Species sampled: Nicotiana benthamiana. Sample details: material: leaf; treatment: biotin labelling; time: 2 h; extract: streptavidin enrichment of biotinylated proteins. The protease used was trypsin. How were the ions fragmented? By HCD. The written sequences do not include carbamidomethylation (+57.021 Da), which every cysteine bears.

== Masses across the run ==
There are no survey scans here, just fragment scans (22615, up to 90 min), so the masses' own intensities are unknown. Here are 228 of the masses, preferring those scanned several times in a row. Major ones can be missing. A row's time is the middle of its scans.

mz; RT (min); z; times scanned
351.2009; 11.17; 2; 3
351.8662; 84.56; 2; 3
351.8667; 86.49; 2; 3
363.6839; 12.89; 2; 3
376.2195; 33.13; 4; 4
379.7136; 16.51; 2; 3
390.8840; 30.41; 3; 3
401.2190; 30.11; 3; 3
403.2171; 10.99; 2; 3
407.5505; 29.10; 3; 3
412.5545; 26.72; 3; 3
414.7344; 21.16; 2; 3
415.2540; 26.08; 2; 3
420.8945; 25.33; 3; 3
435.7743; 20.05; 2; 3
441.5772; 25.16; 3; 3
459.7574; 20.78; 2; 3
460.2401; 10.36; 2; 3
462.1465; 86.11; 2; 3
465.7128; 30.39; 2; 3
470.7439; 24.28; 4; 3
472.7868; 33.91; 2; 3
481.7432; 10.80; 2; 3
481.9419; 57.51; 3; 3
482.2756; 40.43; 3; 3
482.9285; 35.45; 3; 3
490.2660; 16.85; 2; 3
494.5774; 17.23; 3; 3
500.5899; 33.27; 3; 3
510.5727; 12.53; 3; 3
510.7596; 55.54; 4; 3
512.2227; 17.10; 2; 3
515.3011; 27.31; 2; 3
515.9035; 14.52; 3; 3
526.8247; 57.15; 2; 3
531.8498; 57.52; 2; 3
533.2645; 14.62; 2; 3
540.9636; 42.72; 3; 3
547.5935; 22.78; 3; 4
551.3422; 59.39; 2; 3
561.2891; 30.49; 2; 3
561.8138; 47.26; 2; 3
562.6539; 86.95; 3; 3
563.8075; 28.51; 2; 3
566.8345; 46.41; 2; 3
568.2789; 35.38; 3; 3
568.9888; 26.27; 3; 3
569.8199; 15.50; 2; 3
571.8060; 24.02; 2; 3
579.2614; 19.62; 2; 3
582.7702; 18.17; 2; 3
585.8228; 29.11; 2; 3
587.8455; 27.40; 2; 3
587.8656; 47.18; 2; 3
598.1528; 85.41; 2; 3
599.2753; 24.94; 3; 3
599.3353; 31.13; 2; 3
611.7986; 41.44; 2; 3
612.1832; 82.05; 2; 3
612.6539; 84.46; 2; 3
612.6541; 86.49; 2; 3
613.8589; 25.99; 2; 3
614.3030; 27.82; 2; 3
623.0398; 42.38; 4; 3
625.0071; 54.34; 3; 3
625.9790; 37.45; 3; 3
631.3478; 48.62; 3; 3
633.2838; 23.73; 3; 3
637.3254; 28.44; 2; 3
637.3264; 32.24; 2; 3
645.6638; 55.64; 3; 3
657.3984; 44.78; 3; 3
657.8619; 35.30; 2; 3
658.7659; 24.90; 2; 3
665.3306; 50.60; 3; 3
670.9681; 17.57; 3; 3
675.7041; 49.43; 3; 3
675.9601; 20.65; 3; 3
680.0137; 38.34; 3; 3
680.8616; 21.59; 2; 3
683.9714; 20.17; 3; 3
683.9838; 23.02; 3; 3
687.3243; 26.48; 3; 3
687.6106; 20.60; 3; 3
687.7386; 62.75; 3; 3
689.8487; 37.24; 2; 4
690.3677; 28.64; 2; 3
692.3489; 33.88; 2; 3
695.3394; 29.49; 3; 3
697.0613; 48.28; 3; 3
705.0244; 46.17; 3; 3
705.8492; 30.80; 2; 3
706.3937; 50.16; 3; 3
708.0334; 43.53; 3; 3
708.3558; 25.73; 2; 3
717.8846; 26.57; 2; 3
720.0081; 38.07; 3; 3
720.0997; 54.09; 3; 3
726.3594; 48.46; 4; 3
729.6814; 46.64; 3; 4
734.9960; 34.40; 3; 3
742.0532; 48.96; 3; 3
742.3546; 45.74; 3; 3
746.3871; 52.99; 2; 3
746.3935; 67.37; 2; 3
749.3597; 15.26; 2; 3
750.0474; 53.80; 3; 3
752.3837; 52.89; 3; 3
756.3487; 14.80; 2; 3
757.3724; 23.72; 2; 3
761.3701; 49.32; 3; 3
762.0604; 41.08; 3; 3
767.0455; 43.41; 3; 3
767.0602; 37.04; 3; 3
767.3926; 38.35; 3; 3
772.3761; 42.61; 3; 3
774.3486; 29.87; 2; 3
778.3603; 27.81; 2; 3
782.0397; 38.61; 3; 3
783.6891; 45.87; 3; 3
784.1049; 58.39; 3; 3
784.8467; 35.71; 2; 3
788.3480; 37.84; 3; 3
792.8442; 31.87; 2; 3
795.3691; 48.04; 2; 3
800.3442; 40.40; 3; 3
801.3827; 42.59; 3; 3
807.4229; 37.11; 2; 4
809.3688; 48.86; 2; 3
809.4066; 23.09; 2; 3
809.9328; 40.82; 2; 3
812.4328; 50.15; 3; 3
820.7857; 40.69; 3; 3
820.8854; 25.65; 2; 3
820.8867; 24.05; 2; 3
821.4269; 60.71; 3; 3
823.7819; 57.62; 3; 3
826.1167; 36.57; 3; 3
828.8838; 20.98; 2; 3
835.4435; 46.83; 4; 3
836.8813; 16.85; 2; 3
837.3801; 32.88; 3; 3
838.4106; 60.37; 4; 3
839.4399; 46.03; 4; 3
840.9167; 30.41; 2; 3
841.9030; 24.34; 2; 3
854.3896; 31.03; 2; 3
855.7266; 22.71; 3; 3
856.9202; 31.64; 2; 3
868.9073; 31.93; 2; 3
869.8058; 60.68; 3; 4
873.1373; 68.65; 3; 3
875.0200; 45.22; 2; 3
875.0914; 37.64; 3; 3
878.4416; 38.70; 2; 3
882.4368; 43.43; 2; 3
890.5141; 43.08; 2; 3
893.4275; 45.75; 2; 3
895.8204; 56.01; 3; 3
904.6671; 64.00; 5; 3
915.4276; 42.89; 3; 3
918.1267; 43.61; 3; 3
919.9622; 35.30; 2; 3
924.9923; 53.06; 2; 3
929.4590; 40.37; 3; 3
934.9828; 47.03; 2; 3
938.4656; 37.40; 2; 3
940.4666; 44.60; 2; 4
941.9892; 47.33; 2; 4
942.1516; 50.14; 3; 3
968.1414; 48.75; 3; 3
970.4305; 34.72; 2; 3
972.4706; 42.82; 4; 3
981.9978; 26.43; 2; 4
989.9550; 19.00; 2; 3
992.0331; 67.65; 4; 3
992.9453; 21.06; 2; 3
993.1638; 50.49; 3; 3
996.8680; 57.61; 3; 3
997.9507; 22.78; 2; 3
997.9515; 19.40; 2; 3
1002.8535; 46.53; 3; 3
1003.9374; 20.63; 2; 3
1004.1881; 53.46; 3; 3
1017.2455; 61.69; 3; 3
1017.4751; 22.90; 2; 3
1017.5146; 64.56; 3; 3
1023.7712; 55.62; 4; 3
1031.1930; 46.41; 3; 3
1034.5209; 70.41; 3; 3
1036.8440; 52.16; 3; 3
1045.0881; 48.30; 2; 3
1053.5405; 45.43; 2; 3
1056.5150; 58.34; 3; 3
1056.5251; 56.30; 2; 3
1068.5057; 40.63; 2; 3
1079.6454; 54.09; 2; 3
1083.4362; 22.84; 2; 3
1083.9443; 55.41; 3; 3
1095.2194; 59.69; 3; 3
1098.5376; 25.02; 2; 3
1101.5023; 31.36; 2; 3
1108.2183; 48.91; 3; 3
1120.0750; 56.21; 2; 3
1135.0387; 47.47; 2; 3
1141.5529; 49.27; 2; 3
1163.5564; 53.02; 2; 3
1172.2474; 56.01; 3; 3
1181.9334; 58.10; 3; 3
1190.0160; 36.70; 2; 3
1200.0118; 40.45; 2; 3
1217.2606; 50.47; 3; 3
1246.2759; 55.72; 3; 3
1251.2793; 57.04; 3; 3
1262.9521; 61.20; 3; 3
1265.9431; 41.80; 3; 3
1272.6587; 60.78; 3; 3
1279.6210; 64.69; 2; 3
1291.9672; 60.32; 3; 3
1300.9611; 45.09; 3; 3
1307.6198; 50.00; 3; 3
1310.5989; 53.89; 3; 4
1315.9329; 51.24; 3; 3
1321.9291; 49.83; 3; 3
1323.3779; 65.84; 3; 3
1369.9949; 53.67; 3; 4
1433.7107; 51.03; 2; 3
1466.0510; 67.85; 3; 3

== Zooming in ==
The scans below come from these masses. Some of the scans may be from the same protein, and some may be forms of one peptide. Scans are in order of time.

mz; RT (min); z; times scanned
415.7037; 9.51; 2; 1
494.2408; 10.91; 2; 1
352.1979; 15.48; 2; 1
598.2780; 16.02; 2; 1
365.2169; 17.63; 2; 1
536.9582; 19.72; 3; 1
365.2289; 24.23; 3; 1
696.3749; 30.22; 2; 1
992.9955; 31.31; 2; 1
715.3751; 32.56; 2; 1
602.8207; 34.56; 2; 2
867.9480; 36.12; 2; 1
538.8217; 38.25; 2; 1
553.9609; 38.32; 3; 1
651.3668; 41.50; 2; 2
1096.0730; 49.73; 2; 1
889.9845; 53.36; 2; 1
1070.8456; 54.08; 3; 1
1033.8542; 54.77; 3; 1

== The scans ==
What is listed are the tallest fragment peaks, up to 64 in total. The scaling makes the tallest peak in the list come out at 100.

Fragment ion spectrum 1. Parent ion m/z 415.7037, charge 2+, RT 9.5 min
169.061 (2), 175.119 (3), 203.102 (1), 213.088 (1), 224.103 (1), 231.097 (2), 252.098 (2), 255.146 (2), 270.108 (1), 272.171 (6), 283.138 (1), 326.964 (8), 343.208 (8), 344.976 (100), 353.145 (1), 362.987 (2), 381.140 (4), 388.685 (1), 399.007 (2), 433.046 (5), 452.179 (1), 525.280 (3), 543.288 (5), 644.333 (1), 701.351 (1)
Candidates, best first:
1. EGTEAAPR 0.99
From: Ribosomal protein L37 (LOC104233470, A0A1U7X657, Nicotiana sylvestris)
Ions assigned: 169.061 b2-H2O, 175.119 y1, 255.146 y2-NH3, 270.108 b3-H2O, 272.171 y2, 343.208 y3, 525.280 y5-H2O, 543.288 y5, 644.333 y6, 701.351 y7

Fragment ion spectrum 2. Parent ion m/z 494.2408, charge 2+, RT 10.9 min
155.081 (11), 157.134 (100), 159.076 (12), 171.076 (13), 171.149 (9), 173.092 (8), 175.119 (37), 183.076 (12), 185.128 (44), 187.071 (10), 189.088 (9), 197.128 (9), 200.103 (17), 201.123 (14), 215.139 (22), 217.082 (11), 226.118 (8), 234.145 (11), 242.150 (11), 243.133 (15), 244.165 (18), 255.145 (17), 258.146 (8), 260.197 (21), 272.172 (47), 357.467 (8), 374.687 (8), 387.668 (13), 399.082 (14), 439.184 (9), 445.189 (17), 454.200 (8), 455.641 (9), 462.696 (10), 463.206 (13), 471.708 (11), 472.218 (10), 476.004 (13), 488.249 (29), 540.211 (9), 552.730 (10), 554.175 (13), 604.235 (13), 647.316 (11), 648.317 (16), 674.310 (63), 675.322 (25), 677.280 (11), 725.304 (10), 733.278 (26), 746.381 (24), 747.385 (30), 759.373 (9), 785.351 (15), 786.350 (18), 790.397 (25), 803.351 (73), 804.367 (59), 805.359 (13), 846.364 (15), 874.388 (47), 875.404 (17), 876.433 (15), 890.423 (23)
Candidates, best first:
1. LAEGESEPR 0.99
From: Uncharacterized protein LOC104245396 (LOC104245396, A0A1U7YKE8, Nicotiana sylvestris)
Ions assigned: 157.134 a2, 175.119 y1, 185.128 b2, 255.145 y2-NH3, 272.172 y2, 488.249 y4, 674.310 y6, 785.351 y7-H2O, 803.351 y7, 874.388 y8

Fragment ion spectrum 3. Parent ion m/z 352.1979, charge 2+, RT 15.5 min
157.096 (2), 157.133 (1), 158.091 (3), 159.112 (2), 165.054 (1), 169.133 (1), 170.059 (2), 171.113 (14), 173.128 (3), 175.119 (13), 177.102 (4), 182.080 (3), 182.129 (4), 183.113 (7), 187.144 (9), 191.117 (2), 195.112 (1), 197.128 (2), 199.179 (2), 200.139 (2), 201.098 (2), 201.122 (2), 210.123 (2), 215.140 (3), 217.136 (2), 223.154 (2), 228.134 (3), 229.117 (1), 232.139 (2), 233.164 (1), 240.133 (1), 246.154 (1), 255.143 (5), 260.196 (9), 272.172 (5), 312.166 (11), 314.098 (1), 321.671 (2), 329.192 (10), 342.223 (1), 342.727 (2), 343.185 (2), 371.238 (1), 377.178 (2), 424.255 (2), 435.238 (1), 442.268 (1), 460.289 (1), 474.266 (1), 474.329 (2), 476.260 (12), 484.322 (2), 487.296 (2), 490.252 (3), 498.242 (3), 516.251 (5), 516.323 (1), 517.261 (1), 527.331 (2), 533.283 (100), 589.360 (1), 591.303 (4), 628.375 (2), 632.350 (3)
Candidates, best first:
1. AVGFGPR 0.99
From: Thylakoid lumenal 29 kDa protein, chloroplastic isoform X1 (LOC107795195, A0AC58SBU1, Nicotiana tabacum)
Ions assigned: 157.096 int VG, 158.091 y1-NH3, 171.113 b2, 175.119 y1, 200.139 a3, 210.123 b3-H2O, 228.134 b3, 255.143 y2-NH3, 272.172 y2, 312.166 y3-NH3, 329.192 y3, 476.260 y4, 516.251 y5-NH3, 533.283 y5, 632.350 y6

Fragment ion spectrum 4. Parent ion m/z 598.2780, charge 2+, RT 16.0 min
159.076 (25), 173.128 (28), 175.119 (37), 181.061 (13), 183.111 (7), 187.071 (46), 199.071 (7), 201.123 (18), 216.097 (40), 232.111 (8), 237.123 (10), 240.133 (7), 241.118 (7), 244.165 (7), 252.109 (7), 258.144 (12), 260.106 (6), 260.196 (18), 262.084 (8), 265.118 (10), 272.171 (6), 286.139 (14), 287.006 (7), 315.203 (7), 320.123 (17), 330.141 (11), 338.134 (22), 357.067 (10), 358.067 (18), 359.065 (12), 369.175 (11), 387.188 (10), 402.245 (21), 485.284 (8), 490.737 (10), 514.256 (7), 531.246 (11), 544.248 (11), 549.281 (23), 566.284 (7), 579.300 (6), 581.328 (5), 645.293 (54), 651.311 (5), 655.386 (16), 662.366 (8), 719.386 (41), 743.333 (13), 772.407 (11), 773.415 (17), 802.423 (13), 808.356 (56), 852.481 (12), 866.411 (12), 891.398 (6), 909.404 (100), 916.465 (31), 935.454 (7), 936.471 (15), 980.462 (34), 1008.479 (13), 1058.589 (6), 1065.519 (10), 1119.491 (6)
Candidates, best first:
1. SQNM(ox)GLM(ox)GGLR 0.90
From: NAD(P)H-quinone oxidoreductase subunit 5, chloroplastic (ndhF, Q3C1N9, Nicotiana sylvestris)
Ions assigned: 175.119 y1, 199.071 b2-NH3, 216.097 b2, 262.084 int M(ox)GG, 330.141 b3, 402.245 y4, 485.284 y5-CH4SO, 490.737 y9++, 549.281 y5, 566.284 precursor-CH4SO++, 655.386 y7-CH4SO, 662.366 y6, 719.386 y7, 802.423 y8-CH4SO, 866.411 y8, 916.465 y9-CH4SO, 980.462 y9

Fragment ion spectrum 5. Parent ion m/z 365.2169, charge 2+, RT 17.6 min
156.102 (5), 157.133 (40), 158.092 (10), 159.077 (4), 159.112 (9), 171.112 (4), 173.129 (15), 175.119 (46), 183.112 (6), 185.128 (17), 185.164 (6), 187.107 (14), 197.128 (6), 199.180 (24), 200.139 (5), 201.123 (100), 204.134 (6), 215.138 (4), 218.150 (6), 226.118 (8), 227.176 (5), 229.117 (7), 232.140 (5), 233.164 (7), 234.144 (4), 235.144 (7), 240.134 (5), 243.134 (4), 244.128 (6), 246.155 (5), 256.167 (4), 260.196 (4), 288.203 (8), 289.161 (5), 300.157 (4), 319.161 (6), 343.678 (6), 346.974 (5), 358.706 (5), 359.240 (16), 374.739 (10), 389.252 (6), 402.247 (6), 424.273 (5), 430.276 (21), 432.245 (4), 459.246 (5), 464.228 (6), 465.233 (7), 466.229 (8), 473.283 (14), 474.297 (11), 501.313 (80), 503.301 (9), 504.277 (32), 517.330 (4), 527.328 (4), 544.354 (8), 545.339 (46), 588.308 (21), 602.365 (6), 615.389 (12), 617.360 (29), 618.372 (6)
Candidates, best first:
1. DIAAIAR 0.70
From: Uncharacterized protein LOC104241584 (LOC104241584, A0A1U7Y7N9, Nicotiana sylvestris), if the peptide is right
Ions assigned: 158.092 y1-NH3, 175.119 y1, 201.123 a2, 229.117 b2, 246.155 y2, 256.167 int IAA, 300.157 b3, 359.240 y3, 430.276 y4, 501.313 y5

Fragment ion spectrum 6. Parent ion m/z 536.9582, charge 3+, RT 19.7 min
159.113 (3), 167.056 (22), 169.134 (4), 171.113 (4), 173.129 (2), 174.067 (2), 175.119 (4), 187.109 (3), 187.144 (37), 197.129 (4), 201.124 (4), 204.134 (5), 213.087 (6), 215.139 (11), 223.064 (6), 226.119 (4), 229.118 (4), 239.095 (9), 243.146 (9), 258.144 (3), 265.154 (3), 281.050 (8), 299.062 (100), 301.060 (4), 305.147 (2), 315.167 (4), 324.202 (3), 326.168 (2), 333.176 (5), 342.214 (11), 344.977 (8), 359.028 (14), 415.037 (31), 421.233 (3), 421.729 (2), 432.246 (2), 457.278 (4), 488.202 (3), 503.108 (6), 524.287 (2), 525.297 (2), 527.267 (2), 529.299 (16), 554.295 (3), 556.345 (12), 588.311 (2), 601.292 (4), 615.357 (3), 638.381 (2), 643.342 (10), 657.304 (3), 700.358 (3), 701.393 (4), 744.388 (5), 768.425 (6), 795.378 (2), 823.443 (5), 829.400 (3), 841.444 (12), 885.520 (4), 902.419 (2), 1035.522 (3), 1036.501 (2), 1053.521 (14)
Candidates, best first:
1. TLNKVPDPTNPVEGK 0.99
From: glucose-6-phosphate 1-epimerase (LOC104240610, A0A1U7Y3F0, Nicotiana sylvestris)
Ions assigned: 187.109 y2-NH3, 187.144 a2, 197.129 b2-H2O, 204.134 y2, 215.139 b2, 265.154 y5++, 315.167 y3-H2O, 326.168 int PVE, 333.176 y3, 342.214 int NKV, 432.246 y4, 457.278 b4, 527.267 y10++, 529.299 y5, 556.345 b5, 643.342 y6, 744.388 y7, 768.425 b7, 841.444 y8, 1036.501 y10-NH3, 1053.521 y10
Likely co-fragmented peptide: SVAIINPTTR, 2+, precursor 536.31. Ions: 175.119 y1, 258.144 b3, 588.311 y5, 701.393 y6, 885.520 y8

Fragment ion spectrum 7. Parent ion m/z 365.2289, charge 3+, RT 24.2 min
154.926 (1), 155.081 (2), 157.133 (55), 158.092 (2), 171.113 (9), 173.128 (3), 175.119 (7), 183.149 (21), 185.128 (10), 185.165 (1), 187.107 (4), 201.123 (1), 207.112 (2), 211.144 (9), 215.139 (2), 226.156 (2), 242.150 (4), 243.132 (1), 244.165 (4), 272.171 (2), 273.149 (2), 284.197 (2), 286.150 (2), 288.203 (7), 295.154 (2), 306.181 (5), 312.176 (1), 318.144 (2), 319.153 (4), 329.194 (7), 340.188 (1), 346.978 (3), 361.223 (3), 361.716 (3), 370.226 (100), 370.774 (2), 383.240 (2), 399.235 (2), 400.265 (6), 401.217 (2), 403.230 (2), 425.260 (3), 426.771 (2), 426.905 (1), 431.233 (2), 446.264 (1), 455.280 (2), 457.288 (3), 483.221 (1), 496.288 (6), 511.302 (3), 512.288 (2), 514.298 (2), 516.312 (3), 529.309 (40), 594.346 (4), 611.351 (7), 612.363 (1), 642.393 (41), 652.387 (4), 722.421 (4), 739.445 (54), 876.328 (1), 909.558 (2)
Candidates, best first:
1. ALGLPLERPK 0.99
From: Citrate synthase (LOC104240548, A0A1U7XS13, Nicotiana sylvestris)
Ions assigned: 157.133 a2, 171.113 int LG, 183.149 int LP-CO, 185.128 b2, 211.144 int LP, 215.139 int LE-CO, 226.156 y2-H2O, 242.150 b3, 243.132 int LE, 244.165 y2, 284.197 int LGL, 286.150 int ER, 340.188 int PLE, 361.223 y6-H2O++, 361.716 y6-NH3++, 370.226 y6++, 383.240 y3-NH3, 399.235 int LER, 400.265 y3, 426.771 y7++, 455.280 y8++, 496.288 int PLER, 511.302 y4-H2O, 529.309 y4, 642.393 y5, 722.421 y6-NH3, 739.445 y6, 909.558 y8

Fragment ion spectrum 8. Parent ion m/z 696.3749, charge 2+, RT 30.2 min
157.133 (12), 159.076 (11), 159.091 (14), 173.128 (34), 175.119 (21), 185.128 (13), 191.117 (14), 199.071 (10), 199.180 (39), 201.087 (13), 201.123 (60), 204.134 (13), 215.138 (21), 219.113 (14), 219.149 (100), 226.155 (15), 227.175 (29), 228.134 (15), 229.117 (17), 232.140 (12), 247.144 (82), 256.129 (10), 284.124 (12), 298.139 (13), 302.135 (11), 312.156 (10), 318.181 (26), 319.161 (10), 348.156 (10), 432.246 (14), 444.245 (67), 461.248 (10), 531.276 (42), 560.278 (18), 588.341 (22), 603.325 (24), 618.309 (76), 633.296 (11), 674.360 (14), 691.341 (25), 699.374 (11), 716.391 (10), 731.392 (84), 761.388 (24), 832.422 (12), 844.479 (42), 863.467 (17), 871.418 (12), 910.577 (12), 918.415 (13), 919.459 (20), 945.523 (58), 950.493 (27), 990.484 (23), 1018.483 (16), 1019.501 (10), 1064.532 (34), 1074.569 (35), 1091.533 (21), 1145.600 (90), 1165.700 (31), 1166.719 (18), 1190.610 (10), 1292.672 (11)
Candidates, best first:
1. VFAETLLSSPAEK 0.99
From: Fasciclin-like arabinogalactan protein 1 (LOC104218886, A0A1U7VN35, Nicotiana sylvestris)
Ions assigned: 173.128 int LS-CO, 191.117 int FA-CO, 199.180 int LL-CO, 201.087 int AE, 201.123 int LS, 215.138 int TL, 219.113 int FA, 219.149 a2, 227.175 int LL, 247.144 b2, 256.129 int SPA, 284.124 int AET-H2O, 298.139 int PAE, 302.135 int AET, 318.181 b3, 348.156 int FAE, 444.245 y4, 531.276 y5, 618.309 y6, 731.392 y7, 844.479 y8, 945.523 y9, 1074.569 y10, 1145.600 y11, 1292.672 y12

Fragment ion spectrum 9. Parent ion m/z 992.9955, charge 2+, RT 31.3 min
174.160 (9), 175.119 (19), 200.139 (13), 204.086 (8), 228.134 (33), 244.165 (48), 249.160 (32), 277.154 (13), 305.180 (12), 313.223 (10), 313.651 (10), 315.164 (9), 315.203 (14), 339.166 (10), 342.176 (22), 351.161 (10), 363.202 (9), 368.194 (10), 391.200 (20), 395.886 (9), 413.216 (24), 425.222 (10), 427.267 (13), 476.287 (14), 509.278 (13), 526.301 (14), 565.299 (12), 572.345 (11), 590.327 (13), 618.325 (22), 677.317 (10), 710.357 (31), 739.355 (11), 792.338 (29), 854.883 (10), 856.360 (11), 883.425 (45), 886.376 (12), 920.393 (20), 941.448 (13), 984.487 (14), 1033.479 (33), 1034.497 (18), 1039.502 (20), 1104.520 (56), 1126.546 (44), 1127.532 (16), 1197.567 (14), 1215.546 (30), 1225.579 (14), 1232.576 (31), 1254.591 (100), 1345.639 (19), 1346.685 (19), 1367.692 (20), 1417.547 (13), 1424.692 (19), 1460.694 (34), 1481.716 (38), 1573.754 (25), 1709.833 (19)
Candidates, best first:
1. YIGGLGGIGASGVGSSSSYAPK 0.90
From: ATP-dependent zinc metalloprotease FTSH, chloroplastic (LOC104236495, A0A1U7XGD1, Nicotiana sylvestris)
Ions assigned: 228.134 int IGG, 244.165 y2, 249.160 a2, 277.154 b2, 315.164 int ASGV, 315.203 y3, 363.202 a4, 391.200 b4, 565.299 y5, 590.327 a7, 618.325 b7, 739.355 y7, 883.425 y9, 984.487 precursor-NH3++, 1039.502 y11, 1126.546 y12, 1197.567 y13, 1254.591 y14, 1367.692 y15, 1424.692 y16, 1481.716 y17

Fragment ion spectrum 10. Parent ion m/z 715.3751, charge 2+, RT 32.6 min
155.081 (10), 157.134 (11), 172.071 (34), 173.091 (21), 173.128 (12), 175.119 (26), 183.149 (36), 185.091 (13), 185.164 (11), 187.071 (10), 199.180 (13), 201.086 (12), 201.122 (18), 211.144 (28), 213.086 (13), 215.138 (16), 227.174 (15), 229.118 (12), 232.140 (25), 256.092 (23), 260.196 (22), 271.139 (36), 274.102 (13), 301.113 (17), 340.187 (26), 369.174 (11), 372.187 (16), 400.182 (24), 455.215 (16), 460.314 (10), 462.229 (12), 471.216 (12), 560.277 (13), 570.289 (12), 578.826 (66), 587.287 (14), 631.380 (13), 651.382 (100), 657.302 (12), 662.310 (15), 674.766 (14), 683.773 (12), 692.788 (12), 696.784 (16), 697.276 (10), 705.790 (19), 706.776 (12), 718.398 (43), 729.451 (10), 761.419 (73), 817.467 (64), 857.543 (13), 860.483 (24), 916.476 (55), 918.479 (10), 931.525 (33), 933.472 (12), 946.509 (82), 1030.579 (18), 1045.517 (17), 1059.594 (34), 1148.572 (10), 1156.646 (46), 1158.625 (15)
Candidates, best first:
1. ASDPLEVEETLVK 0.98
From: Uncharacterized protein LOC104241584 (LOC104241584, A0A1U7Y7N9, Nicotiana sylvestris)
Ions assigned: 256.092 b3-H2O, 274.102 b3, 340.187 int PLE, 455.215 int DPLE, 460.314 y4, 578.826 y10++, 718.398 y6, 817.467 y7, 946.509 y8, 1059.594 y9, 1156.646 y10

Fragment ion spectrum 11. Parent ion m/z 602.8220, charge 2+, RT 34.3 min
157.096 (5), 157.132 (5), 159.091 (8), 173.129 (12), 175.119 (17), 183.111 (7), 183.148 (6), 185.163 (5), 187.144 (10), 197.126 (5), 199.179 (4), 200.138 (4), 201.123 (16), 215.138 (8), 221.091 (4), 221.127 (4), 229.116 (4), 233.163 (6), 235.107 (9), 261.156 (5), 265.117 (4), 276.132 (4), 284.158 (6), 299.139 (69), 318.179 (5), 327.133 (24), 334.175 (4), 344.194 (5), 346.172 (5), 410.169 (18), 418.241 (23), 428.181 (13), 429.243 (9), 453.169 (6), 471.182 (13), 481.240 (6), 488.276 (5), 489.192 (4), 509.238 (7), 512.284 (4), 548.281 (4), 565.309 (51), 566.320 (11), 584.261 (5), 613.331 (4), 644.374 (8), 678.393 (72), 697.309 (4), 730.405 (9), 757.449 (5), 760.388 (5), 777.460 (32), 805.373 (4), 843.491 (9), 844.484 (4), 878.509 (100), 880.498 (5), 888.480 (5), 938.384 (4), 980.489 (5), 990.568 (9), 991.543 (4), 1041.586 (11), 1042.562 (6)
Candidates, best first:
1. YYTVLFGVSR 0.99
From: Citrate synthase (LOC104240548, A0A1U7XS13, Nicotiana sylvestris)
Ions assigned: 157.096 int GV, 173.129 int TV-CO, 175.119 y1, 183.111 int TV-H2O, 201.123 int TV, 265.117 int YT, 299.139 a2, 318.179 int LFG, 327.133 b2, 344.194 y3-NH3, 410.169 b3-H2O, 418.241 y4, 428.181 b3, 509.238 b4-H2O, 512.284 y9-H2O++, 548.281 y5-NH3, 565.309 y5, 678.393 y6, 777.460 y7, 878.509 y8

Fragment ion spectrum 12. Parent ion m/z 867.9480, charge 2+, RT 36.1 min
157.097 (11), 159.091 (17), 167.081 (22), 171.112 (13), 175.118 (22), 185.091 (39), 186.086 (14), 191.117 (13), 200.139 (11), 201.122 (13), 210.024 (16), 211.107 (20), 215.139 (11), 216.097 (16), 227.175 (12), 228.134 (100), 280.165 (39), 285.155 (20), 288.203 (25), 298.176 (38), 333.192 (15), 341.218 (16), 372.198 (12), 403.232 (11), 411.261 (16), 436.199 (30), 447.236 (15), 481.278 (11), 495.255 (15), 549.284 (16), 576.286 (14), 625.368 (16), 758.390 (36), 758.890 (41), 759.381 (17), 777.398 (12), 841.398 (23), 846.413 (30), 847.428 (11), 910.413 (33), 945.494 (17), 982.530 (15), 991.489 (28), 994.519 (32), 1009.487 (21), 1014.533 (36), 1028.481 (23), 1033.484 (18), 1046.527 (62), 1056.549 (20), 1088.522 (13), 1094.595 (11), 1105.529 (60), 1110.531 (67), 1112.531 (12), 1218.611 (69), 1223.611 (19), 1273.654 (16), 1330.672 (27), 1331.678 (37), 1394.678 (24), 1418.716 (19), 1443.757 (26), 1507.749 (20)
Candidates, best first:
1. VQLGNITVDM(ox)VLGGM(ox)R 0.99
From: Citrate synthase (LOC104240548, A0A1U7XS13, Nicotiana sylvestris)
Ions assigned: 175.118 y1, 200.139 a2, 211.107 b2-NH3, 228.134 b2, 285.155 int LGN, 341.218 b3, 372.198 y4-CH4SO, 436.199 y4, 495.255 b5-NH3, 549.284 y5, 625.368 b6, 846.413 y8-CH4SO, 910.413 y8, 991.489 y9-H2O, 1009.487 y9, 1046.527 y10-CH4SO, 1110.531 y10, 1223.611 y11, 1273.654 y12-CH4SO, 1330.672 y13-CH4SO, 1331.678 y13-CH4SO iso1, 1394.678 y13, 1443.757 y14-CH4SO, 1507.749 y14

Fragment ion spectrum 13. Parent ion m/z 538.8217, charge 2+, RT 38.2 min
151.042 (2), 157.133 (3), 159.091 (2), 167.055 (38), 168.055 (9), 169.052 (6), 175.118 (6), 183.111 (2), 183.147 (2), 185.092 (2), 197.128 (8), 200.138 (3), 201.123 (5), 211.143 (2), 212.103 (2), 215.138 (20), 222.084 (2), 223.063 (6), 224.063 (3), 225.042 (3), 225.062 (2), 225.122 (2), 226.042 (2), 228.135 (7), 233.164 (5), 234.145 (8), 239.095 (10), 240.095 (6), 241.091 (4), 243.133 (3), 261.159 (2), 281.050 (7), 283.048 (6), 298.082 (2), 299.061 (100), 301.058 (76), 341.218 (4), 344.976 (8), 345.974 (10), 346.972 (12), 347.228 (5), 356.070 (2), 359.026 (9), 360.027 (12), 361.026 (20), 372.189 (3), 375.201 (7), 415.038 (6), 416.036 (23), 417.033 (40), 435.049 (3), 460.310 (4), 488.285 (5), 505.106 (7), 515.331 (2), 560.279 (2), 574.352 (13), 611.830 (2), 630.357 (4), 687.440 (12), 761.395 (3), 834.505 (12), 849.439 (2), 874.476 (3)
Candidates, best first:
1. ELFLNIISK 0.45
2. EIFLNIISK 0.45
From: Late blight resistance protein homolog R1A-3 (LOC104225866, A0A1U7WBN7, Nicotiana sylvestris)
Ions assigned for the leading candidate: 215.138 a2, 225.122 b2-H2O, 234.145 y2, 243.133 b2, 347.228 y3, 372.189 b3-H2O, 460.310 y4, 574.352 y5, 687.440 y6, 834.505 y7
Likely co-fragmented peptide: TTLMDVLAGR, 2+, precursor 538.79. Ions: 175.118 y1, 515.331 y5, 630.357 y6, 761.395 y7, 874.476 y8

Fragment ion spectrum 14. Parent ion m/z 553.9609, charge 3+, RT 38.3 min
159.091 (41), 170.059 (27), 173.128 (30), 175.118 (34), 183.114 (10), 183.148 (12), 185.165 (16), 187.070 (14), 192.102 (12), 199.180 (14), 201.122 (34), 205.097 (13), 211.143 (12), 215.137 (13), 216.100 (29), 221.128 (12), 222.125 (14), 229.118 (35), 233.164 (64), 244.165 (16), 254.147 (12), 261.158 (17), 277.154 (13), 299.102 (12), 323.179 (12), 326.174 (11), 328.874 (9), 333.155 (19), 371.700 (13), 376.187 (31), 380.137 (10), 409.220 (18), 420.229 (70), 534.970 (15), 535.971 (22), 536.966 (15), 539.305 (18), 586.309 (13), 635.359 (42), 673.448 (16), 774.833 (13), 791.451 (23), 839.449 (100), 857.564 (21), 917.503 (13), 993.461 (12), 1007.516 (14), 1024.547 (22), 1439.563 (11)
Candidates, best first:
1. FIDLFGQPPHVYAR 0.99
From: Galactokinase isoform X1 (LOC107806963, A0A1S4BD28, Nicotiana tabacum)
Ions assigned: 175.118 y1, 233.164 a2, 261.158 b2, 323.179 y5++, 333.155 int FGQ, 371.700 y6++, 376.187 b3, 409.220 y3, 420.229 y7++, 586.309 y10++, 839.449 y7, 1007.516 y9-NH3, 1024.547 y9

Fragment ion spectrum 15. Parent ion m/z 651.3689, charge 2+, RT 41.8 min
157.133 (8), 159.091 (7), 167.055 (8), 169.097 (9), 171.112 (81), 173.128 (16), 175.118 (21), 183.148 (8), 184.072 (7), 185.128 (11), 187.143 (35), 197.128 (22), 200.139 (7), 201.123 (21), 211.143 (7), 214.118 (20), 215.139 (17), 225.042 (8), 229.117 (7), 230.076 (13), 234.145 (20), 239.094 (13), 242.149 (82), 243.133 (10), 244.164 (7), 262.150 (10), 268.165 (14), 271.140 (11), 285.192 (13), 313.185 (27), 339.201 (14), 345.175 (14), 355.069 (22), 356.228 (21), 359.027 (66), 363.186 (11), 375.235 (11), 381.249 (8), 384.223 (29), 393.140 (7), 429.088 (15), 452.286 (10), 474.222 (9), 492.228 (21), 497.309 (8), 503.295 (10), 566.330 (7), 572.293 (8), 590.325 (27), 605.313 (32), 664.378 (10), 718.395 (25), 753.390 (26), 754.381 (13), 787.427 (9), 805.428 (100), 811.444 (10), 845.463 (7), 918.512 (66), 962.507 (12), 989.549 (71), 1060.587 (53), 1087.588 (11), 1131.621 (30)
Candidates, best first:
1. GLAAALSLLEESK 0.99
From: a variant or close relative of Thylakoid lumenal 29 kDa protein, chloroplastic isoform X1 (LOC107795195, A0AC58SBU1, Nicotiana tabacum)
Ions assigned: 157.133 int LA-CO, 171.112 b2, 173.128 int LS-CO, 185.128 int LA, 201.123 int LS, 214.118 int AAA, 215.139 int LE-CO, 234.145 y2, 242.149 b3, 243.133 int LE, 285.192 a4, 313.185 b4, 345.175 y3-H2O, 356.228 a5, 363.186 y3, 384.223 b5, 474.222 y4-H2O, 492.228 y4, 497.309 b6, 566.330 b7-H2O, 605.313 y5, 718.395 y6, 805.428 y7, 918.512 y8, 989.549 y9, 1060.587 y10, 1131.621 y11

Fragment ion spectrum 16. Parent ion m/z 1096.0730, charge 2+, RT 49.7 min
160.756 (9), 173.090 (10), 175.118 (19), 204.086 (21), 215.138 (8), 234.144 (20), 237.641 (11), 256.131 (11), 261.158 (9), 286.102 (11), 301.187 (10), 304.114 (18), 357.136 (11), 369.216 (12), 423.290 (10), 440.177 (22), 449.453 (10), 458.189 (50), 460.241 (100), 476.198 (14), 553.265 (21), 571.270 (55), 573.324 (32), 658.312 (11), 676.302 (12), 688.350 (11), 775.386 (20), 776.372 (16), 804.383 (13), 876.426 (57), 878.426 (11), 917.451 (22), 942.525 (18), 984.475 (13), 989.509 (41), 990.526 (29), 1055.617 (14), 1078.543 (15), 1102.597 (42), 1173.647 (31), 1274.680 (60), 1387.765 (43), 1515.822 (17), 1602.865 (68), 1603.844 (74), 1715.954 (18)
Candidates, best first:
1. SDTATISQLTALLTSDLPESK 0.99
From: Uncharacterized protein LOC104241584 (LOC104241584, A0A1U7Y7N9, Nicotiana sylvestris)
Ions assigned: 173.090 int TA, 215.138 int TI, 234.144 y2, 286.102 b3-H2O, 304.114 b3, 357.136 b4-H2O, 458.189 b5-H2O, 460.241 y4, 476.198 b5, 571.270 b6-H2O, 573.324 y5, 658.312 b7-H2O, 676.302 b7, 688.350 y6, 775.386 y7, 776.372 a8, 804.383 b8, 876.426 y8, 917.451 b9, 989.509 y9, 1102.597 y10, 1173.647 y11, 1274.680 y12, 1387.765 y13, 1515.822 y14, 1602.865 y15, 1715.954 y16

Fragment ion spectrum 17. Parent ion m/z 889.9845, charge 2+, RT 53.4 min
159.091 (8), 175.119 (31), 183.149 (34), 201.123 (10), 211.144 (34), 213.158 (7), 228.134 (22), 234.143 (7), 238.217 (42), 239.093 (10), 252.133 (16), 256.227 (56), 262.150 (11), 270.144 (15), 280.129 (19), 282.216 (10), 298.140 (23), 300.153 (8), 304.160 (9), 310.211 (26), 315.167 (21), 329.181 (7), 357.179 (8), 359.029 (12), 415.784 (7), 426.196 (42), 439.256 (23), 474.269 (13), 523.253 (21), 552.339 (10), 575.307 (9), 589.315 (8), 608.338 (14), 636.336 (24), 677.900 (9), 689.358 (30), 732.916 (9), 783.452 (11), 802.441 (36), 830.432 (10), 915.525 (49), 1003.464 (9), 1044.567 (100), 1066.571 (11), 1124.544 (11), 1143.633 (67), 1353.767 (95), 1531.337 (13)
Candidates, best first:
1. (pyro)-QSVQPLVEILNTGLER 0.99
From: Uncharacterized protein LOC104241584 (LOC104241584, A0A1U7Y7N9, Nicotiana sylvestris)
Ions assigned: 175.119 y1, 183.149 int PL-CO, 211.144 int PL, 213.158 int LV, 228.134 int VQ, 270.144 a3, 280.129 b3-H2O, 298.140 b3, 300.153 int GLE, 304.160 y2, 310.211 int PLV, 315.167 int SVQ, 329.181 int LNT, 426.196 b4, 439.256 int PLVE, 474.269 y4, 523.253 b5, 552.339 int PLVEI, 575.307 y5, 608.338 a6, 636.336 b6, 689.358 y6, 732.916 y13-NH3++, 802.441 y7, 915.525 y8, 1044.567 y9, 1143.633 y10, 1353.767 y12

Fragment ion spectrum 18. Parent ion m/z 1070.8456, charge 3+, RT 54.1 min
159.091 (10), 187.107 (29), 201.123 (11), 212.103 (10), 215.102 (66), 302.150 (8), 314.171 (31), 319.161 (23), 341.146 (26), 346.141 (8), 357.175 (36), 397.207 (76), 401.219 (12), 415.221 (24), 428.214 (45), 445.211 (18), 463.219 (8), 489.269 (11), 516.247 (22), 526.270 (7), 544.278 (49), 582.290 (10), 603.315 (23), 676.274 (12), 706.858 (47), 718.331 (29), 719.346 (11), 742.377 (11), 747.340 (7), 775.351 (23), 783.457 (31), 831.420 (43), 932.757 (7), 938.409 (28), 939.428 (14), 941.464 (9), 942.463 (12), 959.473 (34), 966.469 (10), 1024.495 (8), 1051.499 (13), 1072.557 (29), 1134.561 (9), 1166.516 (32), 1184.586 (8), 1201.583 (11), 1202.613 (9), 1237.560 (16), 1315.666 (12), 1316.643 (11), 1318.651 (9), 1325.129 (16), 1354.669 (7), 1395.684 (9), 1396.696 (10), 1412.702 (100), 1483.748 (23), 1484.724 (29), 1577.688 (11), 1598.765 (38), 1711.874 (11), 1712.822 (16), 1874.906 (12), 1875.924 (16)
Candidates, best first:
1. DVVTFPGFVDCVYLDAPNELQLDNGLGDK 0.99
From: glucose-6-phosphate 1-epimerase (LOC104240610, A0A1U7Y3F0, Nicotiana sylvestris)
Ions assigned: 187.107 a2, 201.123 int VT, 212.103 int PN, 215.102 b2, 302.150 int FPG, 314.171 b3, 319.161 y3, 341.146 int PNE, 357.175 int NEL, 397.207 b4-H2O, 401.219 int PGFV, 415.221 b4, 463.219 int YLDA, 489.269 y5, 516.247 int PGFVD, 544.278 b5-H2O, 582.290 int PNELQ, 603.315 y6, 676.274 int PGFVDC, 706.858 y13++, 718.331 y7, 742.377 y14++, 831.420 y8, 941.464 y9-H2O, 942.463 y9-NH3, 959.473 y9, 1072.557 y10, 1184.586 y11-NH3, 1201.583 y11, 1237.560 b11, 1315.666 y12, 1325.129 y24++, 1395.684 y13-NH3, 1396.696 y13-NH3 iso1, 1412.702 y13, 1483.748 y14, 1598.765 y15, 1711.874 y16, 1874.906 y17, 1875.924 y17 iso1

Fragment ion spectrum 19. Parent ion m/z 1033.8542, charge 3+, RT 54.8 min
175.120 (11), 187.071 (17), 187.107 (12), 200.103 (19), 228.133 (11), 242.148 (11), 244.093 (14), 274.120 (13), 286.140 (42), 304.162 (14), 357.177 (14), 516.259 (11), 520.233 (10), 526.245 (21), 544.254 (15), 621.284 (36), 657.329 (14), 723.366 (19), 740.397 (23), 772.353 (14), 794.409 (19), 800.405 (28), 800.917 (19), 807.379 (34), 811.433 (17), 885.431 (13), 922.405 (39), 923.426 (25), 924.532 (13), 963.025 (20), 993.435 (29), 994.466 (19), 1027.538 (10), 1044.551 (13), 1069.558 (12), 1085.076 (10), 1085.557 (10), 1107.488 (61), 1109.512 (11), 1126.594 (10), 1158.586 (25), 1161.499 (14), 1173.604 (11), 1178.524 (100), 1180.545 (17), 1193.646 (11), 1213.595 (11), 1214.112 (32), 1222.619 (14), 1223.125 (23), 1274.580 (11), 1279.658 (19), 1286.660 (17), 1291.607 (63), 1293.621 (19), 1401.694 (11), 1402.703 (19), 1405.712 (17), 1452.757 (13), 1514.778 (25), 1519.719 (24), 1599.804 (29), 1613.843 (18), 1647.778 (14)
Candidates, best first:
1. DAVLNNLALSDVNLQDIIANADSVTSEER 0.99
From: Thylakoid lumenal 19 kDa protein, chloroplastic-like (LOC107763119, A0A1S3XBA9, Nicotiana tabacum)
Ions assigned: 175.120 y1, 187.071 b2, 187.107 int SV, 228.133 int LN, 242.148 int LQ, 244.093 int QD, 286.140 b3, 304.162 y2, 357.177 int LQD, 520.233 y4, 621.284 y5, 723.366 b7-NH3, 740.397 b7, 794.409 b8-NH3, 807.379 y7, 811.433 b8, 922.405 y8, 924.532 b9, 993.435 y9, 1107.488 y10, 1126.594 b11, 1161.499 y11-NH3, 1178.524 y11, 1274.580 y12-NH3, 1291.607 y12, 1452.757 b14, 1519.719 y14, 1647.778 y15
Likely co-fragmented peptide: AAGASWIQFDEPTLVLDLEAHQLEAFTK, 3+, precursor 1034.19. Ions: 200.103 b3, 544.254 b6, 657.329 b7, 1044.551 y9, 1401.694 y12, 1514.778 y13, 1613.843 y14

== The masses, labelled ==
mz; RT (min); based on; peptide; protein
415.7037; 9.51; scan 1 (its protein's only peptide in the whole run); EGTEAAPR; Ribosomal protein L37 (A0A1U7X657) (rests on one peptide)
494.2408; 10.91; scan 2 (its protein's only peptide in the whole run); LAEGESEPR; Uncharacterized protein LOC104245396 (A0A1U7YKE8) (rests on one peptide)
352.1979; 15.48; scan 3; AVGFGPR; Thylakoid lumenal 29 kDa protein, chloroplastic isoform X1 (A0AC58SBU1)
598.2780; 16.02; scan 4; SQNM(ox)GLM(ox)GGLR; ndhF
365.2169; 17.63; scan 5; DIAAIAR (uncertain); Uncharacterized protein LOC104241584 (A0A1U7Y7N9), if the peptide is right
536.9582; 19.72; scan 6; TLNKVPDPTNPVEGK; glucose-6-phosphate 1-epimerase (A0A1U7Y3F0)
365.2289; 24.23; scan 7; ALGLPLERPK; Citrate synthase (A0A1U7XS13)
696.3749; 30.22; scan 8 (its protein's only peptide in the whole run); VFAETLLSSPAEK; Fasciclin-like arabinogalactan protein 1 (A0A1U7VN35) (rests on one peptide)
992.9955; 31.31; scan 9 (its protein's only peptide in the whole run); YIGGLGGIGASGVGSSSSYAPK; ATP-dependent zinc metalloprotease FTSH, chloroplastic (A0A1U7XGD1) (rests on one peptide)
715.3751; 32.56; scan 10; ASDPLEVEETLVK; Uncharacterized protein LOC104241584 (A0A1U7Y7N9)
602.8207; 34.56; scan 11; YYTVLFGVSR; Citrate synthase (A0A1U7XS13)
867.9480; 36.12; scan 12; VQLGNITVDM(ox)VLGGM(ox)R; Citrate synthase (A0A1U7XS13)
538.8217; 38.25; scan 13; ELFLNIISK (I or L uncertain); Late blight resistance protein homolog R1A-3 (A0A1U7WBN7)
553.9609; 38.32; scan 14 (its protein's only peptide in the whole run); FIDLFGQPPHVYAR; Galactokinase isoform X1 (A0A1S4BD28) (rests on one peptide)
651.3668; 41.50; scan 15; GLAAALSLLEESK; a variant or close relative of Thylakoid lumenal 29 kDa protein, chloroplastic isoform X1 (A0AC58SBU1)
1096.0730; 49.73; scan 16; SDTATISQLTALLTSDLPESK; Uncharacterized protein LOC104241584 (A0A1U7Y7N9)
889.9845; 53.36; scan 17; (pyro)-QSVQPLVEILNTGLER; Uncharacterized protein LOC104241584 (A0A1U7Y7N9)
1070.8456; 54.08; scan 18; DVVTFPGFVDCVYLDAPNELQLDNGLGDK; glucose-6-phosphate 1-epimerase (A0A1U7Y3F0)
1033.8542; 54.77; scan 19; DAVLNNLALSDVNLQDIIANADSVTSEER; Thylakoid lumenal 19 kDa protein, chloroplastic-like (A0A1S3XBA9)

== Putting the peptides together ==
- Scans 3 and 15: 2 peptides of Thylakoid lumenal 29 kDa protein, chloroplastic isoform X1 (LOC107795195, A0AC58SBU1, Nicotiana tabacum) or of its close relatives.
- Scans 6 and 18: 2 peptides of glucose-6-phosphate 1-epimerase (LOC104240610, A0A1U7Y3F0, Nicotiana sylvestris). These scans cover residues 201-215 and 219-247 of its 302 residues.
- Scans 7, 11 and 12: 3 peptides of Citrate synthase (LOC104240548, A0A1U7XS13, Nicotiana sylvestris). These scans cover residues 65-80, 425-434 and 447-456 of its 470 residues.
- Scans 10, 16 and 17: 3 peptides of Uncharacterized protein LOC104241584 (LOC104241584, A0A1U7Y7N9, Nicotiana sylvestris). These scans cover residues 383-395, 587-607 and 1299-1314 of its 2133 residues. Scan 5 may belong here too.